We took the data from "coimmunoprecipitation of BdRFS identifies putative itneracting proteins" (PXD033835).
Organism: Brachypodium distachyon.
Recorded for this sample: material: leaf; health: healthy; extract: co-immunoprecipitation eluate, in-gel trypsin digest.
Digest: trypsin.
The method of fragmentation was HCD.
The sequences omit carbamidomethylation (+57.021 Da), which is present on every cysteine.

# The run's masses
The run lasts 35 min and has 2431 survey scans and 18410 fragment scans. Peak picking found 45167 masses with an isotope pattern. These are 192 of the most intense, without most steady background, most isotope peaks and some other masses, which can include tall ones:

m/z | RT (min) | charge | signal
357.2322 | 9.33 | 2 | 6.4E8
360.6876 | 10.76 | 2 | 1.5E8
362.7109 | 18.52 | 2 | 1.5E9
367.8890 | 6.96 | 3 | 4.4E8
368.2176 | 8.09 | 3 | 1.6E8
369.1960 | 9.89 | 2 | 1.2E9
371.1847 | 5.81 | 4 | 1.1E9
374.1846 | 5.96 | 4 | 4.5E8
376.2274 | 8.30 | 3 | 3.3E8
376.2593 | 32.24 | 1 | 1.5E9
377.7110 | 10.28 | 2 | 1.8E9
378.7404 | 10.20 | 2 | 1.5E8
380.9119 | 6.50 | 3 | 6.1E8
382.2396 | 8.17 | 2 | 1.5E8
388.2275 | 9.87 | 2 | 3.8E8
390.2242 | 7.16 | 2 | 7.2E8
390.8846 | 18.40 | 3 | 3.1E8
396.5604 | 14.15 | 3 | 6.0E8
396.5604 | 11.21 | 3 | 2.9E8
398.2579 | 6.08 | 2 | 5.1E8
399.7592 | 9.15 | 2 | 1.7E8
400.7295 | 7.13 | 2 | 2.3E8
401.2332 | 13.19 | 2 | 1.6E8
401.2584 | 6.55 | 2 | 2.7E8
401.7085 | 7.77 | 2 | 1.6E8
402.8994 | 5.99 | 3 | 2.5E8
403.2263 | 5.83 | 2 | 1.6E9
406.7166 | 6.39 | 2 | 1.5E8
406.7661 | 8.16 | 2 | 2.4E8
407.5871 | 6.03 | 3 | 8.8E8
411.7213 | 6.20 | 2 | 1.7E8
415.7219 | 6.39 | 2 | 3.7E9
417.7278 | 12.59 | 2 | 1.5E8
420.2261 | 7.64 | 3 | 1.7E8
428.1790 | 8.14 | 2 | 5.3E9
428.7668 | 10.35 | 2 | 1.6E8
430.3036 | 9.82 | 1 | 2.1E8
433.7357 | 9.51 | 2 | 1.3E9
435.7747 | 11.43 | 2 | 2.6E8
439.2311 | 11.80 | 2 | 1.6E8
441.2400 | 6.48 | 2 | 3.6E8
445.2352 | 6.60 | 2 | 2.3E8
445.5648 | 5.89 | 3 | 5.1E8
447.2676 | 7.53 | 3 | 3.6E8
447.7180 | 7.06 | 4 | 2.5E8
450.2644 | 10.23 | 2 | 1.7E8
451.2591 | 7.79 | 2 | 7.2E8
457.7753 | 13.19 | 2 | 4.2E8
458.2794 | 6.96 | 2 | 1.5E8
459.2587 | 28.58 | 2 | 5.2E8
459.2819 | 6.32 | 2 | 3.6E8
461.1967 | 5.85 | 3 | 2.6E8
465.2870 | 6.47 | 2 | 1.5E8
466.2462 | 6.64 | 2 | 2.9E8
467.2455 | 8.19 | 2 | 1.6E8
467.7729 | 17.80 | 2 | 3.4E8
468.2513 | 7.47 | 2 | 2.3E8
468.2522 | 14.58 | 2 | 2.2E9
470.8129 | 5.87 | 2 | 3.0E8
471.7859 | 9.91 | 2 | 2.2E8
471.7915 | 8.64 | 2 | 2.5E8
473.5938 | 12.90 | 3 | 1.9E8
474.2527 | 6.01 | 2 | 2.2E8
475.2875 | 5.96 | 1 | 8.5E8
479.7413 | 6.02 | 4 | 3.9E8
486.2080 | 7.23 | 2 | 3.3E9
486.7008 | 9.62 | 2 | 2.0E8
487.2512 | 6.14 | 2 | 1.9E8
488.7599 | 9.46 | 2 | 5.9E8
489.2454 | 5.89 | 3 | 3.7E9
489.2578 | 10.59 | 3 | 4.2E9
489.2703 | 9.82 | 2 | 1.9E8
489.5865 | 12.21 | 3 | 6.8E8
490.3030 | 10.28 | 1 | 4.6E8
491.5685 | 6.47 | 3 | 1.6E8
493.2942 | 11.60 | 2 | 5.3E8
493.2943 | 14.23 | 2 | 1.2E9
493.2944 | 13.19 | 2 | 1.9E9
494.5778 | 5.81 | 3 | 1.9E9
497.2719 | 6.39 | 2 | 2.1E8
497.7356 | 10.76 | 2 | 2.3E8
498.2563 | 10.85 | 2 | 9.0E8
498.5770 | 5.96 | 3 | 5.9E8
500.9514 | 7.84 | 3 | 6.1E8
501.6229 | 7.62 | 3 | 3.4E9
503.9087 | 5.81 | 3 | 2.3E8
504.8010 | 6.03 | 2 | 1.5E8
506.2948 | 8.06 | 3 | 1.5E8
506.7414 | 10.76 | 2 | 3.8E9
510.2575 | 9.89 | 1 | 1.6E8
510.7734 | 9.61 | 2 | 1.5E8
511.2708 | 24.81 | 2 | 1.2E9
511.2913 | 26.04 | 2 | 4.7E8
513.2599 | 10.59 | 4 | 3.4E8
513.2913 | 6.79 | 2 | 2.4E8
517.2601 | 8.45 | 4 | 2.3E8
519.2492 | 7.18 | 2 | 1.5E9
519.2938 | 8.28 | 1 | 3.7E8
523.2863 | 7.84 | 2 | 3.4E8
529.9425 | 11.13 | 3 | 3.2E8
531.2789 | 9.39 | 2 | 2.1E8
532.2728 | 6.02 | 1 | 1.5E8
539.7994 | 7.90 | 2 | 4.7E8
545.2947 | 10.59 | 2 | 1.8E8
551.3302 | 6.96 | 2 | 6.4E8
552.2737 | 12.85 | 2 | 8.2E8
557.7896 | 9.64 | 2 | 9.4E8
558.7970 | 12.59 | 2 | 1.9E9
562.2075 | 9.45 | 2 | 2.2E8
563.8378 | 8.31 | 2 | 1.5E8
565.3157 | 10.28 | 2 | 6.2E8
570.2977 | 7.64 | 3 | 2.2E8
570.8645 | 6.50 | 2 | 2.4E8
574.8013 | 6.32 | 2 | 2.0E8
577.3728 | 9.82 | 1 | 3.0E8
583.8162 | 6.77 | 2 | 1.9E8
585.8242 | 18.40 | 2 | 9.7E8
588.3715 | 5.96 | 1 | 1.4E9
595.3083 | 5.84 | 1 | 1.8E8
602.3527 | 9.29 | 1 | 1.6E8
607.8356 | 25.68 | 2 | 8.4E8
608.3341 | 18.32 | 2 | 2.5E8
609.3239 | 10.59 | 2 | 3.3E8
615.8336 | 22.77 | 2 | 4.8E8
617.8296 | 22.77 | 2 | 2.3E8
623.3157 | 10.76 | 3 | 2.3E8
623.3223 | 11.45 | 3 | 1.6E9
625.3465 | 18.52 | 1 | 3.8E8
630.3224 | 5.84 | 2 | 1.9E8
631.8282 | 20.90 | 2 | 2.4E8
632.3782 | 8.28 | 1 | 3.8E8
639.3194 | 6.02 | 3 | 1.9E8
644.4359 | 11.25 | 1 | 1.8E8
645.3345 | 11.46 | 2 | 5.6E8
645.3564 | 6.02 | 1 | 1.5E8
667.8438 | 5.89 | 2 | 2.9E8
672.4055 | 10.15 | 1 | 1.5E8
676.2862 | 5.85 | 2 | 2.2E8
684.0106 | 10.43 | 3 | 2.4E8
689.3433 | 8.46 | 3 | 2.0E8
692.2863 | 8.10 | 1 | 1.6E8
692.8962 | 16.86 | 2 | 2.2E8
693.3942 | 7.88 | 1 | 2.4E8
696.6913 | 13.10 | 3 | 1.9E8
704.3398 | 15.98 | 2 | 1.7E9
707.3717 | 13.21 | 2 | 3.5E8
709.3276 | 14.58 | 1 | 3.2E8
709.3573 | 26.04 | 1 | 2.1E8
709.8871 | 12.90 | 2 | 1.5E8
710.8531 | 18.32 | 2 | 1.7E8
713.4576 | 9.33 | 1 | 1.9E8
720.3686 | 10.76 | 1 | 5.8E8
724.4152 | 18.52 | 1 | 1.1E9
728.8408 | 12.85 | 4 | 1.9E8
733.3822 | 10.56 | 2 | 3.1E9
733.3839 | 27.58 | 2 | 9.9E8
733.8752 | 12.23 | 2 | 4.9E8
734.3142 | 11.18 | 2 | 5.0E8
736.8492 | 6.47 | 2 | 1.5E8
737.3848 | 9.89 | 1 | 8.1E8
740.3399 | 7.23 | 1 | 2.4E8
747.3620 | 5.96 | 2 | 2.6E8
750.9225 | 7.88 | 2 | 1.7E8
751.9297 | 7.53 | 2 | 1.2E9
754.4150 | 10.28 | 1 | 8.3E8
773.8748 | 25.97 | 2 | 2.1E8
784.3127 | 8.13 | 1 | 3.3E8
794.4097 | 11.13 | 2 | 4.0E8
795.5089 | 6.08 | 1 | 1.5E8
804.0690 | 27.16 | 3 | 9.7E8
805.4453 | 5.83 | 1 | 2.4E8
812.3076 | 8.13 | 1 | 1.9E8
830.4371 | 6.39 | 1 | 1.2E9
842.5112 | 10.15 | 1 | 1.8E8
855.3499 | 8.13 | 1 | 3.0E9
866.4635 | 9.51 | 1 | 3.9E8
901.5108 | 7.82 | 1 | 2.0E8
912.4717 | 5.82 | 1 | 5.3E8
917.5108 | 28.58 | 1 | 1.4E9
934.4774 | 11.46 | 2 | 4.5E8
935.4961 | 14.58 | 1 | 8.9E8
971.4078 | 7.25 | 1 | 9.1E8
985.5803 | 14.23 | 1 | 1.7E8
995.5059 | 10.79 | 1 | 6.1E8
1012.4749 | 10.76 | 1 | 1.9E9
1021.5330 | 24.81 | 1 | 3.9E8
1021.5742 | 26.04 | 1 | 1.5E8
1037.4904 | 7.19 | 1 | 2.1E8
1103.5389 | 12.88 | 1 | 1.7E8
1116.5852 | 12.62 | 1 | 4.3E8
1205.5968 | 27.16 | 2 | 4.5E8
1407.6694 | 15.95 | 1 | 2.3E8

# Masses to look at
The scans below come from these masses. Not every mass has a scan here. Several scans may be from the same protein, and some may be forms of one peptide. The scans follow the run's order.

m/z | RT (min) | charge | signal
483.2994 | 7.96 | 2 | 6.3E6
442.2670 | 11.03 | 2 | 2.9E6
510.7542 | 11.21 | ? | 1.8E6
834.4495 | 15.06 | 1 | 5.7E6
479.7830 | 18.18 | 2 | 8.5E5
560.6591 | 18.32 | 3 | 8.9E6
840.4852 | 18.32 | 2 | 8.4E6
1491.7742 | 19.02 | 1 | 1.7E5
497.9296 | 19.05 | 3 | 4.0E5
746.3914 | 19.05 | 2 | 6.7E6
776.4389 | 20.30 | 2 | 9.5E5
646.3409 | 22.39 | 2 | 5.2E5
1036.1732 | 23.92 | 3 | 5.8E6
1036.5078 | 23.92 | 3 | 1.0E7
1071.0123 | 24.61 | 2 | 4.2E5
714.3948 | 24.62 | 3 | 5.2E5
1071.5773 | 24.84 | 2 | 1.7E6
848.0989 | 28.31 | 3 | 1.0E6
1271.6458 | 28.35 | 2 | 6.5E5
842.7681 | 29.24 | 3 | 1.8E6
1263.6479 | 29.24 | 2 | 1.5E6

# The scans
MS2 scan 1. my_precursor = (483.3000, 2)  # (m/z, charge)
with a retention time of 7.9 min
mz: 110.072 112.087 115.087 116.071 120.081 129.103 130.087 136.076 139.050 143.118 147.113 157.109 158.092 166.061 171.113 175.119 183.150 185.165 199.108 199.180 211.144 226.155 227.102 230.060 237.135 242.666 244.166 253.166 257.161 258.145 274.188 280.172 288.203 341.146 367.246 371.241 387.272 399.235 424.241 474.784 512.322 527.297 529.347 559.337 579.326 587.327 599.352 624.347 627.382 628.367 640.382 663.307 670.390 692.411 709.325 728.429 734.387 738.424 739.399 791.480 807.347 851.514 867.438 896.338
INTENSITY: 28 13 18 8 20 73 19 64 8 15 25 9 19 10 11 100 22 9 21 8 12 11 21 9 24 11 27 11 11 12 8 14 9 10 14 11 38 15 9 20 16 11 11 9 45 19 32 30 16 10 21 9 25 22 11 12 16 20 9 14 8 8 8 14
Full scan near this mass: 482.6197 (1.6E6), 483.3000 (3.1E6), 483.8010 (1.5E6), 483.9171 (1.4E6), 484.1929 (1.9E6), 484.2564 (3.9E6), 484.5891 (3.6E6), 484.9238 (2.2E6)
Peptide: no reliable match

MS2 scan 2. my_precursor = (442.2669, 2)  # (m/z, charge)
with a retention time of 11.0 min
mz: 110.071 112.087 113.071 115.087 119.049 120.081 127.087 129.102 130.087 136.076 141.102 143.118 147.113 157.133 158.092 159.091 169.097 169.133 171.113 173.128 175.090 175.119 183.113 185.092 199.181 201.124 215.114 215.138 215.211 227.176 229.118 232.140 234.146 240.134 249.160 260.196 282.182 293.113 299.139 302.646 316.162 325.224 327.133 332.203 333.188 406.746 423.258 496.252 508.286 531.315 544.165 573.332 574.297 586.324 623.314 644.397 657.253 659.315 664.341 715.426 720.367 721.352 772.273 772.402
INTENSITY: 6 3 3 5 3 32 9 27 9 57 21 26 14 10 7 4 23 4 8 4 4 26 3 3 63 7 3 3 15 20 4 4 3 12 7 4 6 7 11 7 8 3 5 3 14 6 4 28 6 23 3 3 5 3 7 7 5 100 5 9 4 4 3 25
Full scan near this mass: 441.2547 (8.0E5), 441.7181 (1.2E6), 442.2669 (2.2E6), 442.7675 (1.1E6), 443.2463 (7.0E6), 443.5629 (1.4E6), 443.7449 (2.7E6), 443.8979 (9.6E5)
Peptide: APALPSSLK - 0.50 / APAIPSSLK - 0.50
Source protein: Acid phosphatase (LOC100843638, A0A0Q3RZE8)
Marked peaks for the first candidate:
129.102,y1-H2O
130.087,y1-NH3
141.102,a2
147.113,y1
169.097,b2
240.134,b3
260.196,y2
406.746,y8++
531.315,y5
644.397,y6

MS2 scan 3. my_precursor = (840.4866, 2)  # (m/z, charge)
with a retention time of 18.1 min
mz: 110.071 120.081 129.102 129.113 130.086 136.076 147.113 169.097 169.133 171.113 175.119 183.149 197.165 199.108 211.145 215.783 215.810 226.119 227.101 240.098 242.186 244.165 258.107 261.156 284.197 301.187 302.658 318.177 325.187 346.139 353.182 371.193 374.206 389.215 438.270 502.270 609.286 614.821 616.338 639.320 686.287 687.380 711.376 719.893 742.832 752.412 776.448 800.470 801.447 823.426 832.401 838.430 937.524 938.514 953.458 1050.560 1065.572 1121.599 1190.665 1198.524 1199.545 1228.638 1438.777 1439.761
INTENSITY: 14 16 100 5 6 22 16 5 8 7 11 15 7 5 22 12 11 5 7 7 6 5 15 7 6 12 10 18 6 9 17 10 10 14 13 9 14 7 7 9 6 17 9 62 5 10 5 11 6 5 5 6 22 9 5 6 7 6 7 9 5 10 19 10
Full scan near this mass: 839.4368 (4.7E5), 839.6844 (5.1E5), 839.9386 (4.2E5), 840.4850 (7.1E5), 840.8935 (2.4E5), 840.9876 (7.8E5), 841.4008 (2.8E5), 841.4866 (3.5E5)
Peptide: KIPLYQHIANLAGNK - 0.99
Source protein: phosphopyruvate hydratase (LOC100837902, I1I3D1)
Marked peaks:
110.071,imm H
129.102,y1-H2O
130.086,y1-NH3
136.076,imm Y
147.113,y1
242.186,b2
261.156,y2
318.177,y3
374.206,int(PLY)
389.215,y4
502.270,int(PLYQ)
614.821,y11++
616.338,y6
639.320,int(PLYQH)
687.380,y7
711.376,y13-NH3++
719.893,y13++
752.412,int(PLYQHI)
776.448,y14++
800.470,y8
937.524,y9
1065.572,y10
1228.638,y11
1438.777,y13

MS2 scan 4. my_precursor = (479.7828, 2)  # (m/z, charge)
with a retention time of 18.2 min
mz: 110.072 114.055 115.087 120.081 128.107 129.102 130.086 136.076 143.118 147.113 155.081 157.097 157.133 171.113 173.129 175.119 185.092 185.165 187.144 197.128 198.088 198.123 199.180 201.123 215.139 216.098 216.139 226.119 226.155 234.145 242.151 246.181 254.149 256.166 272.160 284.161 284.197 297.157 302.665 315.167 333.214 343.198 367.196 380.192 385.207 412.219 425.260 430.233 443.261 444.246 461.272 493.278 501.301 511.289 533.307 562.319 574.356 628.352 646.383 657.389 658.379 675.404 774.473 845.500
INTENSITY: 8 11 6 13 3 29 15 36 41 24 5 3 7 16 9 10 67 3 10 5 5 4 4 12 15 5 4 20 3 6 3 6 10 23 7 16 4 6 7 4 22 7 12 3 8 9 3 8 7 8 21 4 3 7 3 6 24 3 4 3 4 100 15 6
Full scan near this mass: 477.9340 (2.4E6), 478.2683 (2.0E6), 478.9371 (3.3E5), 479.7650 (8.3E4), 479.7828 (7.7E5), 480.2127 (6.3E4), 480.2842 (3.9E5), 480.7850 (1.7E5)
Peptide: (ac)-AAVTIQSVK - 0.99
Source protein: a variant or close relative of phosphopyruvate hydratase (LOC100837902, I1I3D1)
Marked peaks:
114.055,b1
129.102,y1-H2O
130.086,y1-NH3
143.118,int(AV-CO)
147.113,y1
157.097,a2
171.113,int(AV)
173.129,int(VT-CO)
185.092,b2
187.144,int(TI-CO)
197.128,int(TI-H2O)
198.088,int(QS-H2O)
201.123,int(VT)
215.139,int(TI)
216.098,int(QS)
242.151,int(IQ)
246.181,y2
254.149,int(AVT-H2O)
256.166,a3
272.160,int(AVT)
284.161,b3
297.157,int(QSV-H2O)
315.167,int(QSV)
333.214,y3
343.198,int(TIQ)
367.196,b4-H2O
385.207,b4
430.233,int(TIQS)
443.261,y4-H2O
444.246,y4-NH3
461.272,y4
574.356,y5
657.389,y6-H2O
658.379,y6-NH3
675.404,y6
774.473,y7

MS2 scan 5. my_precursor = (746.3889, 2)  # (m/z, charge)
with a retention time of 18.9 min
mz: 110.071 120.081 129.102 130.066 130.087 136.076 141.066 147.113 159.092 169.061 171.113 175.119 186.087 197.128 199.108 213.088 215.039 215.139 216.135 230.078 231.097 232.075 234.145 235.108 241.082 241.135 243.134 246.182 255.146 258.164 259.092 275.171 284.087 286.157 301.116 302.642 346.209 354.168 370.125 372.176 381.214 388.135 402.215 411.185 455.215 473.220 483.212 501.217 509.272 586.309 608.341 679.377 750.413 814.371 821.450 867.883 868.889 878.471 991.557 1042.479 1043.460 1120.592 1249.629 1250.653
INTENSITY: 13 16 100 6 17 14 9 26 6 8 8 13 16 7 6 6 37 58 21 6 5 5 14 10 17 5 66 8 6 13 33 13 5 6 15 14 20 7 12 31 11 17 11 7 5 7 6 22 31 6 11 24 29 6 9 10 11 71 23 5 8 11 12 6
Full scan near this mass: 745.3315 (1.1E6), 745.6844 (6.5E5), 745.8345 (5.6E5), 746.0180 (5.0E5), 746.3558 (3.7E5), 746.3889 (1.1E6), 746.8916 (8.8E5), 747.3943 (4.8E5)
Peptide: IEEELGAAAVYAGAK - 0.99
Source protein: phosphopyruvate hydratase (LOC100837902, I1I3D1)
Marked peaks:
129.102,y1-H2O
130.087,y1-NH3
136.076,imm Y
147.113,y1
171.113,int(LG)
215.139,a2
231.097,int(EE-CO)
235.108,int(YA)
241.082,int(EE-H2O)
243.134,b2
259.092,int(EE)
275.171,y3
346.209,y4
354.168,b3-H2O
370.125,int(EEE-H2O)
372.176,b3
388.135,int(EEE)
483.212,b4-H2O
501.217,b4
509.272,y5
608.341,y6
679.377,y7
750.413,y8
821.450,y9
878.471,y10
991.557,y11
1120.592,y12
1249.629,y13

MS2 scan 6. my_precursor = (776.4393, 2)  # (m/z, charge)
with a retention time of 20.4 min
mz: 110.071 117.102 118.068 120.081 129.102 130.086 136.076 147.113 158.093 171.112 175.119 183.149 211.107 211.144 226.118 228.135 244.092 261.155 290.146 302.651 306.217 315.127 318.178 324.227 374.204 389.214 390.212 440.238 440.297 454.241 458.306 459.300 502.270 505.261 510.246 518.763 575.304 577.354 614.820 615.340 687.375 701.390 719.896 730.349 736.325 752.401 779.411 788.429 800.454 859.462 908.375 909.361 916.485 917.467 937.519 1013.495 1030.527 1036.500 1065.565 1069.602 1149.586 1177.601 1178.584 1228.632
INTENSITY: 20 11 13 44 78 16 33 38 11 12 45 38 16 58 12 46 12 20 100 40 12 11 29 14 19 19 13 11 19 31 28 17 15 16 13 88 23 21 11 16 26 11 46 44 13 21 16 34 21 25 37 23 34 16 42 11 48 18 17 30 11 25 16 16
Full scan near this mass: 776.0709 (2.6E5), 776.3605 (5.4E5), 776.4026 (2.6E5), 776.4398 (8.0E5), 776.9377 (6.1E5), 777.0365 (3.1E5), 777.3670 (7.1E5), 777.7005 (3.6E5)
Against scan 3, the neutral mass is about 128.09 Da lighter. The peaks in common include scan 3's y4, y7, y8, y9, y10, y11, y11++ and y13++.
Peptide: IPLYQHIANLAGNK - 0.99
Source protein: phosphopyruvate hydratase (LOC100837902, I1I3D1)
Marked peaks:
110.071,imm H
129.102,y1-H2O
130.086,y1-NH3
136.076,imm Y
147.113,y1
183.149,a2
211.144,b2
261.155,y2
306.217,b3-H2O
318.178,y3
324.227,b3
374.204,int(PLY)
389.214,y4
614.820,y11++
615.340,b5
687.375,y7
719.896,y13++
752.401,b6
800.454,y8
937.519,y9
1065.565,y10
1228.632,y11
Another precursor seems to contribute: RGLLHSDQELFNGASQDALVR (3+, m/z 776.07): y1 175.119, b4 440.297, y4 458.306, b5 577.354, y6 701.390, b7 779.411, y8 859.462, y9 916.485, y10 1030.527

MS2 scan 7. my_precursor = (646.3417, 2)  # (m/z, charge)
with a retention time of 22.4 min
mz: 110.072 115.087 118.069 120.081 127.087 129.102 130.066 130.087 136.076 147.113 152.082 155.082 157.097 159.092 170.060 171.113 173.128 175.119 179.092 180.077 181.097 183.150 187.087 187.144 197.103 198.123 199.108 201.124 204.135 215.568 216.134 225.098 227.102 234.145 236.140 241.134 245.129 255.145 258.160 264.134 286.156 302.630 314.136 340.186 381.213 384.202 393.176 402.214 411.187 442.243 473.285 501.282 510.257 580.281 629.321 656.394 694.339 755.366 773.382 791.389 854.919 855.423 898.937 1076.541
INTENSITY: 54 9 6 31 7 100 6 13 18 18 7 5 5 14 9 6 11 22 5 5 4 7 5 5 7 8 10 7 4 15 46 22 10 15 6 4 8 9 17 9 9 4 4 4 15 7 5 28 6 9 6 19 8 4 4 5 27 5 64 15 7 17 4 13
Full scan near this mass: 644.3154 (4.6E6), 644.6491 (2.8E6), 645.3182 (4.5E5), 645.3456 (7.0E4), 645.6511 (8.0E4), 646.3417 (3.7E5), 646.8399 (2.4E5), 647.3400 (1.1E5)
Peptide: unidentified

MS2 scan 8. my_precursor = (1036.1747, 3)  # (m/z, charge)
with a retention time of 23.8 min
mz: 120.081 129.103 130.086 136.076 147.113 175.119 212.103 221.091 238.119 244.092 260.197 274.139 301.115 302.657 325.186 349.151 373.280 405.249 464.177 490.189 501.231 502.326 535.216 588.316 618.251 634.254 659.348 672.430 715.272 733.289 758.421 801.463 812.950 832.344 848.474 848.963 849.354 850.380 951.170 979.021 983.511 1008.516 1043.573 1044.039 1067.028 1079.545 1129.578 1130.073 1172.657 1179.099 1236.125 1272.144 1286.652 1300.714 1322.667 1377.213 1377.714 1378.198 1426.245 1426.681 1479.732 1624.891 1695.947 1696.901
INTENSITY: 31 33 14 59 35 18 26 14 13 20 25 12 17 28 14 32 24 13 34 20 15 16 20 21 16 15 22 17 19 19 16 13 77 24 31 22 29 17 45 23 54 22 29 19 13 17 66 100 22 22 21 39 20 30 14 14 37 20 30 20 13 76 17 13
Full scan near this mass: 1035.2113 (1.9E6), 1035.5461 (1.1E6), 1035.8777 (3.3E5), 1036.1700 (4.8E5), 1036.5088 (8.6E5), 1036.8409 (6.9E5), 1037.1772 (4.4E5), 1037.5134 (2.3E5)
Peptide: YGQDATNVGDEGGFAPNIQENKEGLELLK - 0.99
Source protein: phosphopyruvate hydratase (LOC100837902, I1I3D1)
Marked peaks:
120.081,imm F
129.103,y1-H2O
130.086,y1-NH3
136.076,imm Y
147.113,y1
212.103,int(PN)
221.091,b2
244.092,int(QD)
260.197,y2
301.115,int(GQD)
325.186,int(PNI)
349.151,b3
373.280,y3
464.177,b4
501.231,int(ENKE)
502.326,y4
535.216,b5
618.251,b6-H2O
672.430,y6
733.289,b7-NH3
801.463,y7
812.950,y14++
832.344,b8-NH3
848.474,y15++
979.021,y18++
1129.578,y21++
1130.073,y21++ 13C
1172.657,y10
1179.099,y22++
1236.125,y23++
1286.652,y24++
1300.714,y11
1624.891,y14
1695.947,y15

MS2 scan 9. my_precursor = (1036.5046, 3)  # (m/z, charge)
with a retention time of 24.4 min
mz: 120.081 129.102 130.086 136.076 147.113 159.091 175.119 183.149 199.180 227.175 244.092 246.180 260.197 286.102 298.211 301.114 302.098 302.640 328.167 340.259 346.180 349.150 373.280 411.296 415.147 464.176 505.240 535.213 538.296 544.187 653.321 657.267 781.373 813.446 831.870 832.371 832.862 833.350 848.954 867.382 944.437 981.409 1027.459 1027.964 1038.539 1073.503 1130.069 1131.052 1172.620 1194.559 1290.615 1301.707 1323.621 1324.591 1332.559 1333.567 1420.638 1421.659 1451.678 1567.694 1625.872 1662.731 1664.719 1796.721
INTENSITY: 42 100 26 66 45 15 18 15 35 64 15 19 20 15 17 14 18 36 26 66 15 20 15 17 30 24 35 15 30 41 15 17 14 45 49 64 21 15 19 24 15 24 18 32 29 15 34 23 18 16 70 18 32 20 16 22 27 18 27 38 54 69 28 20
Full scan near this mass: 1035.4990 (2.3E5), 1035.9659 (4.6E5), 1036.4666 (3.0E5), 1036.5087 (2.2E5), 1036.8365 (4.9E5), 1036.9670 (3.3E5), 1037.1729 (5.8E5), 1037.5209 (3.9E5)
Peptide: YGQDATNVGDEGGFAPNIQEN(deam)KEGLELLK - 0.45 / YGQDATNVGDEGGFAPNIQ(deam)ENKEGLELLK - 0.35 / YGQDATNVGDEGGFAPN(deam)IQENKEGLELLK - 0.10 / another sequence or form - 0.10
Source protein: phosphopyruvate hydratase (LOC100837902, I1I3D1)
Marked peaks for the first candidate:
120.081,imm F
129.102,y1-H2O
130.086,y1-NH3
136.076,imm Y
147.113,y1
244.092,int(EGG)
260.197,y2
301.114,int(GQD)
302.098,int(GDE)
349.150,b3
373.280,y3
464.176,b4
535.213,b5
813.446,y14++
848.954,y15++
1130.069,y21++
1301.707,y11
1625.872,y14

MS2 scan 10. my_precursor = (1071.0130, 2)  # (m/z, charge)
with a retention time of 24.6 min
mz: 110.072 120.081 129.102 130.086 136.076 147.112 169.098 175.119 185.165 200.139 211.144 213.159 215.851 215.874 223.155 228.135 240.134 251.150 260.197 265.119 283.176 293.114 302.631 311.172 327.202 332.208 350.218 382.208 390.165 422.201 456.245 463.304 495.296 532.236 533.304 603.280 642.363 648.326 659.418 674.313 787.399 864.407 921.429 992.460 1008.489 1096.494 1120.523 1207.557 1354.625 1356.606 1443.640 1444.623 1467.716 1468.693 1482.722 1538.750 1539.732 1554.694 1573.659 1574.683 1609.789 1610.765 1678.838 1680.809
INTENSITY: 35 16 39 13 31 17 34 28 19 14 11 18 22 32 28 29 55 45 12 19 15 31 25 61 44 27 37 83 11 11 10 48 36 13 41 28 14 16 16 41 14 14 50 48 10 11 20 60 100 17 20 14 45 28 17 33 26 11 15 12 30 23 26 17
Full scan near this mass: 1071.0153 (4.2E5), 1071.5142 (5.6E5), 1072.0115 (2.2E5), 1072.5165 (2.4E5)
Peptide: YEPAAAAIFSQAGSEDASSLR - 0.99
Source protein: EF-hand domain-containing protein (LOC100837725, I1H7F1)
Marked peaks:
120.081,imm F
136.076,imm Y
175.119,y1
240.134,int(PAA)
265.119,a2
293.114,b2
311.172,int(PAAA)
327.202,int(AAAI)
382.208,int(PAAAA)
390.165,b3
495.296,int(PAAAAI)
532.236,b5
533.304,y5
603.280,b6
648.326,y6
674.313,b7
787.399,b8
864.407,y8
921.429,y9
992.460,y10
1120.523,y11
1207.557,y12
1354.625,y13
1467.716,y14
1538.750,y15
1609.789,y16
1680.809,y17

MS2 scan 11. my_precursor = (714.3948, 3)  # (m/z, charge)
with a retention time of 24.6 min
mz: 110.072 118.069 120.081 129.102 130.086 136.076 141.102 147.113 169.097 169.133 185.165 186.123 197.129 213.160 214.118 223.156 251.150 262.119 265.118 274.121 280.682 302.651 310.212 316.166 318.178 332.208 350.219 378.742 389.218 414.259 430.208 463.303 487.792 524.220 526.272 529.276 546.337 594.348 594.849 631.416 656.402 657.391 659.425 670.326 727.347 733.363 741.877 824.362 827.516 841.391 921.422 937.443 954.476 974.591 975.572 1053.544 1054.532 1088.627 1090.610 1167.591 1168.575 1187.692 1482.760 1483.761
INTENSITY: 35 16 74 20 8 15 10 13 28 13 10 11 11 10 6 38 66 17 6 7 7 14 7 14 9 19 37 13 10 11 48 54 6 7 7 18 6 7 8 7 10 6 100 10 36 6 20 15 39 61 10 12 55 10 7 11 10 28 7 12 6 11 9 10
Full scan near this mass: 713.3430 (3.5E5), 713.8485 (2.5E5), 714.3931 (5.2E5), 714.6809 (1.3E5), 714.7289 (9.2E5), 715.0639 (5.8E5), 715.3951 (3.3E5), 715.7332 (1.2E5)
Peptide: HLVLPVPAFNVINGGSHAGNK - 0.99
Source protein: phosphopyruvate hydratase (LOC100837902, I1I3D1)
Marked peaks:
110.072,imm H
120.081,imm F
129.102,y1-H2O
130.086,y1-NH3
141.102,int(PA-CO)
147.113,y1
169.097,int(PA)
169.133,int(PV-CO)
185.165,int(LV-CO)
186.123,int(NV-CO)
197.129,int(PV)
213.160,int(LV)
214.118,int(NV)
223.156,a2
251.150,b2
262.119,int(FN)
280.682,b5++
310.212,int(VLP)
316.166,int(PAF)
318.178,y3
332.208,b3-H2O
350.219,b3
378.742,b7++
389.218,y4
414.259,b8++
430.208,int(PAFN)
463.303,b4
487.792,b9++
526.272,y5
529.276,int(PAFNV)
594.348,b11++
594.849,b11++ 13C
659.425,b6
670.326,y7
727.347,y8
733.363,y15-NH3++
741.877,y15++
824.362,y9-NH3
827.516,b8
841.391,y9
937.443,y10-NH3
954.476,y10
974.591,b9
1053.544,y11
1088.627,b10
1167.591,y12
1187.692,b11
1482.760,y15
1483.761,y15 13C

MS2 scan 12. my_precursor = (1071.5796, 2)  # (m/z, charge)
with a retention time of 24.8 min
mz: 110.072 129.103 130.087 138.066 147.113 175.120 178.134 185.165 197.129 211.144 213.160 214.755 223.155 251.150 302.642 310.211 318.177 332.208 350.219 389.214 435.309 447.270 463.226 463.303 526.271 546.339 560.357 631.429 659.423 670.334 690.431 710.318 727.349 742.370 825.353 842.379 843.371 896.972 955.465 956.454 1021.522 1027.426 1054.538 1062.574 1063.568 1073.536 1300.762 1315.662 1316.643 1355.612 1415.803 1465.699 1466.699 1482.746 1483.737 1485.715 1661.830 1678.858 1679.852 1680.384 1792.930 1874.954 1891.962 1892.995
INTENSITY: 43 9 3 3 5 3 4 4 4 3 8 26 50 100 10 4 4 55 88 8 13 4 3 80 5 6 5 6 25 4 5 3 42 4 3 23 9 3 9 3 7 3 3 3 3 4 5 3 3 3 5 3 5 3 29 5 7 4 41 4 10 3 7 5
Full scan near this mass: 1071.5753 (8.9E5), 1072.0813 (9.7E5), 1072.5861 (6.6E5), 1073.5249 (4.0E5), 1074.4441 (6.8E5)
Compared with scan 11, the neutral mass is about 0.98 Da heavier. Recurring here: that scan's b4, b6, y1, y3, y4, y5, y7 and y8. Shifted by that mass, divided by the ion's charge: that scan's y9 to 842.379, y10 to 955.465, y11 to 1054.538, y15 to 1483.737, y15++ to 742.370.
Peptide: HLVLPVPAFNVIN(deam)GGSHAGNK - 0.99
Source protein: phosphopyruvate hydratase (LOC100837902, I1I3D1)
Marked peaks:
110.072,imm H
129.103,y1-H2O
130.087,y1-NH3
147.113,y1
185.165,int(LV-CO)
197.129,int(PV)
211.144,int(LP)
213.160,int(LV)
223.155,a2
251.150,b2
310.211,int(VLP)
318.177,y3
332.208,b3-H2O
350.219,b3
389.214,y4
435.309,a4
463.303,b4
526.271,y5
560.357,b5
631.429,a6
659.423,b6
670.334,y7
710.318,y8-NH3
727.349,y8
742.370,y15++
825.353,y9-NH3
842.379,y9
896.972,y18++
955.465,y10
1054.538,y11
1062.574,prec-H2O++
1415.803,b13
1466.699,y15-NH3
1483.737,y15
1661.830,y17-H2O
1679.852,y17
1792.930,y18

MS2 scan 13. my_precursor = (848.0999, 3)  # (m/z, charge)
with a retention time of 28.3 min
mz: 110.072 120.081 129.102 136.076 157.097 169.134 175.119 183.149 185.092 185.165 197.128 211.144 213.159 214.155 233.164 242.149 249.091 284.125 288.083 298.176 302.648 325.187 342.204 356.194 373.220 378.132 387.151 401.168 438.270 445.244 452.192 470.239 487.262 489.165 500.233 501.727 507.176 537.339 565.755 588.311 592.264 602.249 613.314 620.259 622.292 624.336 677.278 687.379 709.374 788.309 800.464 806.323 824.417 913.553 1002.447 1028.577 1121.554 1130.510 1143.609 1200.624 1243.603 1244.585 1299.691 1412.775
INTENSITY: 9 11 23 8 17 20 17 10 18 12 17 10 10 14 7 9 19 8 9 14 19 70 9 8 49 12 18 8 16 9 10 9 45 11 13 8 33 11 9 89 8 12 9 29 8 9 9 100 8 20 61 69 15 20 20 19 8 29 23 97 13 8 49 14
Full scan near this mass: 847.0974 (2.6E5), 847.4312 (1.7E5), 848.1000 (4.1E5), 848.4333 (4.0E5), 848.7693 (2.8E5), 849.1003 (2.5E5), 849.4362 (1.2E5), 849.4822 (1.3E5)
Peptide: M(ox)TEEIGEPVQIVGDDLLVTNPTR - 0.99
Source protein: phosphopyruvate hydratase (LOC100837902, I1I3D1)
Marked peaks:
129.102,int(VG-CO)
157.097,int(VG)
169.134,int(PV-CO)
175.119,y1
185.092,b2-CH4SO
185.165,int(IV-CO)
197.128,int(PV)
213.159,int(IV)
214.155,int(QI-CO)
242.149,int(QI)
249.091,b2
284.125,int(GEP)
288.083,int(GDD)
325.187,int(PVQ)
342.204,int(DLL)
356.194,y3-NH3
373.220,y3
378.132,b3
387.151,int(VGDD)
401.168,int(GDDL)
438.270,int(PVQI)
470.239,y4-NH3
487.262,y4
489.165,b4-H2O
507.176,b4
537.339,int(PVQIV)
588.311,y5
592.264,a5
602.249,b5-H2O
620.259,b5
677.278,b6
687.379,y6
788.309,b7-H2O
800.464,y7
806.323,b7
913.553,y8
1002.447,b9
1028.577,y9
1130.510,b10
1143.609,y10
1200.624,y11
1299.691,y12
1412.775,y13

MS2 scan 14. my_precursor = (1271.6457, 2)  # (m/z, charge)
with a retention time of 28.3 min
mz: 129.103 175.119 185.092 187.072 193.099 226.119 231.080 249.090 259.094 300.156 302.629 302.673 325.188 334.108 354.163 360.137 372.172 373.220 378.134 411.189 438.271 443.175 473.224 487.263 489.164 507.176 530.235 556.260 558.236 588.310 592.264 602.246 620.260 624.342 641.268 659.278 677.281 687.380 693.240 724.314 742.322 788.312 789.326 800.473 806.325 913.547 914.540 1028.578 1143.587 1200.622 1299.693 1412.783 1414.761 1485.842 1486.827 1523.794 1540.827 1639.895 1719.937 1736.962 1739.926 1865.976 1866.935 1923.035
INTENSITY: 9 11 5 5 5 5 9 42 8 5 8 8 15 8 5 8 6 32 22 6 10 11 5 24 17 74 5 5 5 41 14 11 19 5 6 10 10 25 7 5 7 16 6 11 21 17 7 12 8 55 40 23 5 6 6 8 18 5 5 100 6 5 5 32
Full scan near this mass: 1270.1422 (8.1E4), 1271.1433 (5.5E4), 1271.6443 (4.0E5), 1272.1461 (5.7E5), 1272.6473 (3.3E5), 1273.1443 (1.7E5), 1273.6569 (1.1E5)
Same neutral mass as scan 13, at another charge and at about the same time. Recurring here: that scan's y4, y5, y6, y8, y9, y11, y12 and y13.
Peptide: M(ox)TEEIGEPVQIVGDDLLVTNPTR - 0.99
Source protein: phosphopyruvate hydratase (LOC100837902, I1I3D1)
Marked peaks:
175.119,y1
185.092,b2-CH4SO
187.072,int(GE)
231.080,b2-H2O
249.090,b2
259.094,int(EE)
300.156,int(EIG)
325.188,int(PVQ)
373.220,y3
378.134,b3
438.271,int(PVQI)
443.175,b4-CH4SO
473.224,int(TEEI)
487.263,y4
489.164,b4-H2O
507.176,b4
556.260,b5-CH4SO
588.310,y5
592.264,a5
602.246,b5-H2O
620.260,b5
677.281,b6
687.380,y6
742.322,b7-CH4SO
788.312,b7-H2O
806.325,b7
913.547,y8
1028.578,y9
1200.622,y11
1299.693,y12
1412.783,y13
1540.827,y14
1639.895,y15
1719.937,y16-NH3
1736.962,y16
1923.035,y18

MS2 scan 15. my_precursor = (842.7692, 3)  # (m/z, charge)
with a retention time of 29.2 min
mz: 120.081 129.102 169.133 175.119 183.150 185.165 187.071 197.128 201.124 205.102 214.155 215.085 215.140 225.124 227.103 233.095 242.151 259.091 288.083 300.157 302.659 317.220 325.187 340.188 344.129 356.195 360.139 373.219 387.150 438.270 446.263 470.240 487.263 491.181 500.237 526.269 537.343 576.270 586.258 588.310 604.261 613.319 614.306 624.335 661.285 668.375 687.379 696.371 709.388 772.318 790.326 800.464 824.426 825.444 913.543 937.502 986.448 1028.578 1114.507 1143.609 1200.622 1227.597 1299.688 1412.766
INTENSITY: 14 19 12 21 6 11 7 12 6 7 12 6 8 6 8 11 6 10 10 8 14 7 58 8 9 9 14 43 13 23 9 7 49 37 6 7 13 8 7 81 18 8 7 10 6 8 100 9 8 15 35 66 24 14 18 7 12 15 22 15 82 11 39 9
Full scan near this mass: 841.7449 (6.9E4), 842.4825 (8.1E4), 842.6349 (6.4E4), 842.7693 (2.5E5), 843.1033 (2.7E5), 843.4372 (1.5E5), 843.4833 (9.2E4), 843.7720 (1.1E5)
Compared with scan 14, the neutral mass is about 15.99 Da lighter. Shared peaks include scan 14's y4, y5, y6, y8, y9, y11, y12 and y13. Shifted by that mass: scan 14's b2 to 233.095, b4 to 491.181, b5 to 604.261, b6 to 661.285, b7 to 790.326.
Peptide: MTEEIGEPVQIVGDDLLVTNPTR - 0.99
Source protein: phosphopyruvate hydratase (LOC100837902, I1I3D1)
Marked peaks:
169.133,int(PV-CO)
175.119,y1
187.071,int(GE)
197.128,int(PV)
201.124,int(VT)
205.102,a2
214.155,int(QI-CO)
215.085,b2-H2O
227.103,int(EP)
233.095,b2
242.151,int(QI)
259.091,int(EE)
288.083,int(GDD)
300.157,int(EIG)
325.187,int(PVQ)
344.129,b3-H2O
356.195,y3-NH3
360.139,int(TEE)
373.219,y3
387.150,int(VGDD)
438.270,int(PVQI)
470.240,y4-NH3
487.263,y4
491.181,b4
537.343,int(PVQIV)
576.270,a5
586.258,b5-H2O
588.310,y5
604.261,b5
661.285,b6
687.379,y6
772.318,b7-H2O
790.326,b7
800.464,y7
913.543,y8
986.448,b9
1028.578,y9
1114.507,b10
1143.609,y10
1200.622,y11
1227.597,b11
1299.688,y12
1412.766,y13

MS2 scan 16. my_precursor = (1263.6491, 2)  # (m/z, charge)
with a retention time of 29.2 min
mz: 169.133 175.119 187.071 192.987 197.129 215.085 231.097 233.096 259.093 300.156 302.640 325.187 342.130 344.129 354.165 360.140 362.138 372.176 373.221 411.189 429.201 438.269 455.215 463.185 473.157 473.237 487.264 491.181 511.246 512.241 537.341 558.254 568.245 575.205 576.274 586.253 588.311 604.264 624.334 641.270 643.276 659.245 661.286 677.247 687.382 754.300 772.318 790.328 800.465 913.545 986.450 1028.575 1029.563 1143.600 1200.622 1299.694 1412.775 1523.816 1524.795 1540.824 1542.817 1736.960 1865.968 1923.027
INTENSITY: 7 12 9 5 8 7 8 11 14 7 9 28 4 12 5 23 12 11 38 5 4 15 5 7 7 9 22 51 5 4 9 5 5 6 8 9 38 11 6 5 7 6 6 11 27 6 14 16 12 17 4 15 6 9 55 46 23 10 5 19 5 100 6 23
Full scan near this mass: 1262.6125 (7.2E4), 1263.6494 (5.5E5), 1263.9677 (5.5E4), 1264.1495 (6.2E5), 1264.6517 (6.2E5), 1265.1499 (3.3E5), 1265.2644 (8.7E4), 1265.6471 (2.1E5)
The same neutral mass as scan 15, at another charge and at about the same time. Recurring here: that scan's y6, y7, y8, y9, y10, y11, y12 and y13.
Peptide: MTEEIGEPVQIVGDDLLVTNPTR - 0.99
Source protein: phosphopyruvate hydratase (LOC100837902, I1I3D1)
Marked peaks:
169.133,int(PV-CO)
175.119,y1
187.071,int(GE)
197.129,int(PV)
215.085,b2-H2O
231.097,int(TE)
233.096,b2
259.093,int(EE)
300.156,int(EIG)
325.187,int(PVQ)
342.130,int(TEE-H2O)
344.129,b3-H2O
354.165,int(EEI-H2O)
360.140,int(TEE)
362.138,b3
372.176,int(EEI)
373.221,y3
429.201,int(EEIG)
438.269,int(PVQI)
463.185,a4
487.264,y4
491.181,b4
537.341,int(PVQIV)
576.274,a5
586.253,b5-H2O
588.311,y5
604.264,b5
643.276,b6-H2O
661.286,b6
687.382,y6
772.318,b7-H2O
790.328,b7
800.465,y7
913.545,y8
986.450,b9
1028.575,y9
1143.600,y10
1200.622,y11
1299.694,y12
1412.775,y13
1523.816,y14-NH3
1540.824,y14
1736.960,y16
1923.027,y18

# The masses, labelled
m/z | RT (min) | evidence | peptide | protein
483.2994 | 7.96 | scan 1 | not assigned | -
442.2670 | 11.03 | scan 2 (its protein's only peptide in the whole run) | APALPSSLK (I or L uncertain) | Acid phosphatase (A0A0Q3RZE8) (rests on one peptide)
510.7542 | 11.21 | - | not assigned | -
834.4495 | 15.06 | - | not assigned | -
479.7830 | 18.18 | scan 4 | (ac)-AAVTIQSVK | a variant or close relative of phosphopyruvate hydratase (I1I3D1)
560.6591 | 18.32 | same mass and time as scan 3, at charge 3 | KIPLYQHIANLAGNK | phosphopyruvate hydratase (I1I3D1)
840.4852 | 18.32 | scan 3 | KIPLYQHIANLAGNK | phosphopyruvate hydratase (I1I3D1)
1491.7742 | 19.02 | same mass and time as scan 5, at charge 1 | IEEELGAAAVYAGAK | phosphopyruvate hydratase (I1I3D1)
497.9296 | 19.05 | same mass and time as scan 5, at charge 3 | IEEELGAAAVYAGAK | phosphopyruvate hydratase (I1I3D1)
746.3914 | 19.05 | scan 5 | IEEELGAAAVYAGAK | phosphopyruvate hydratase (I1I3D1)
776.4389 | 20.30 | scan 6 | IPLYQHIANLAGNK | phosphopyruvate hydratase (I1I3D1)
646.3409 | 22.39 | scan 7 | not assigned | -
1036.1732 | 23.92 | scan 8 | YGQDATNVGDEGGFAPNIQENKEGLELLK | phosphopyruvate hydratase (I1I3D1)
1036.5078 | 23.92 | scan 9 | YGQDATNVGDEGGFAPNIQEN(deam)KEGLELLK (site uncertain) | phosphopyruvate hydratase (I1I3D1)
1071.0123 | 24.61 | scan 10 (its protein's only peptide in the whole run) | YEPAAAAIFSQAGSEDASSLR | EF-hand domain-containing protein (I1H7F1) (rests on one peptide)
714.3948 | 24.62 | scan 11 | HLVLPVPAFNVINGGSHAGNK | phosphopyruvate hydratase (I1I3D1)
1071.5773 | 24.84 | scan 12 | HLVLPVPAFNVIN(deam)GGSHAGNK | phosphopyruvate hydratase (I1I3D1)
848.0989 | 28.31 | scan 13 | M(ox)TEEIGEPVQIVGDDLLVTNPTR | phosphopyruvate hydratase (I1I3D1)
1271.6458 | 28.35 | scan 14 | M(ox)TEEIGEPVQIVGDDLLVTNPTR | phosphopyruvate hydratase (I1I3D1)
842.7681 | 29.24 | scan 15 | MTEEIGEPVQIVGDDLLVTNPTR | phosphopyruvate hydratase (I1I3D1)
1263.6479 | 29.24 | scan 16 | MTEEIGEPVQIVGDDLLVTNPTR | phosphopyruvate hydratase (I1I3D1)

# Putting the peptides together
- Scans 3, 4, 5, 6, 8, 9, 11, 12, 13, 14, 15 and 16: 7 peptides of phosphopyruvate hydratase (LOC100837902, I1I3D1) or of its close relatives.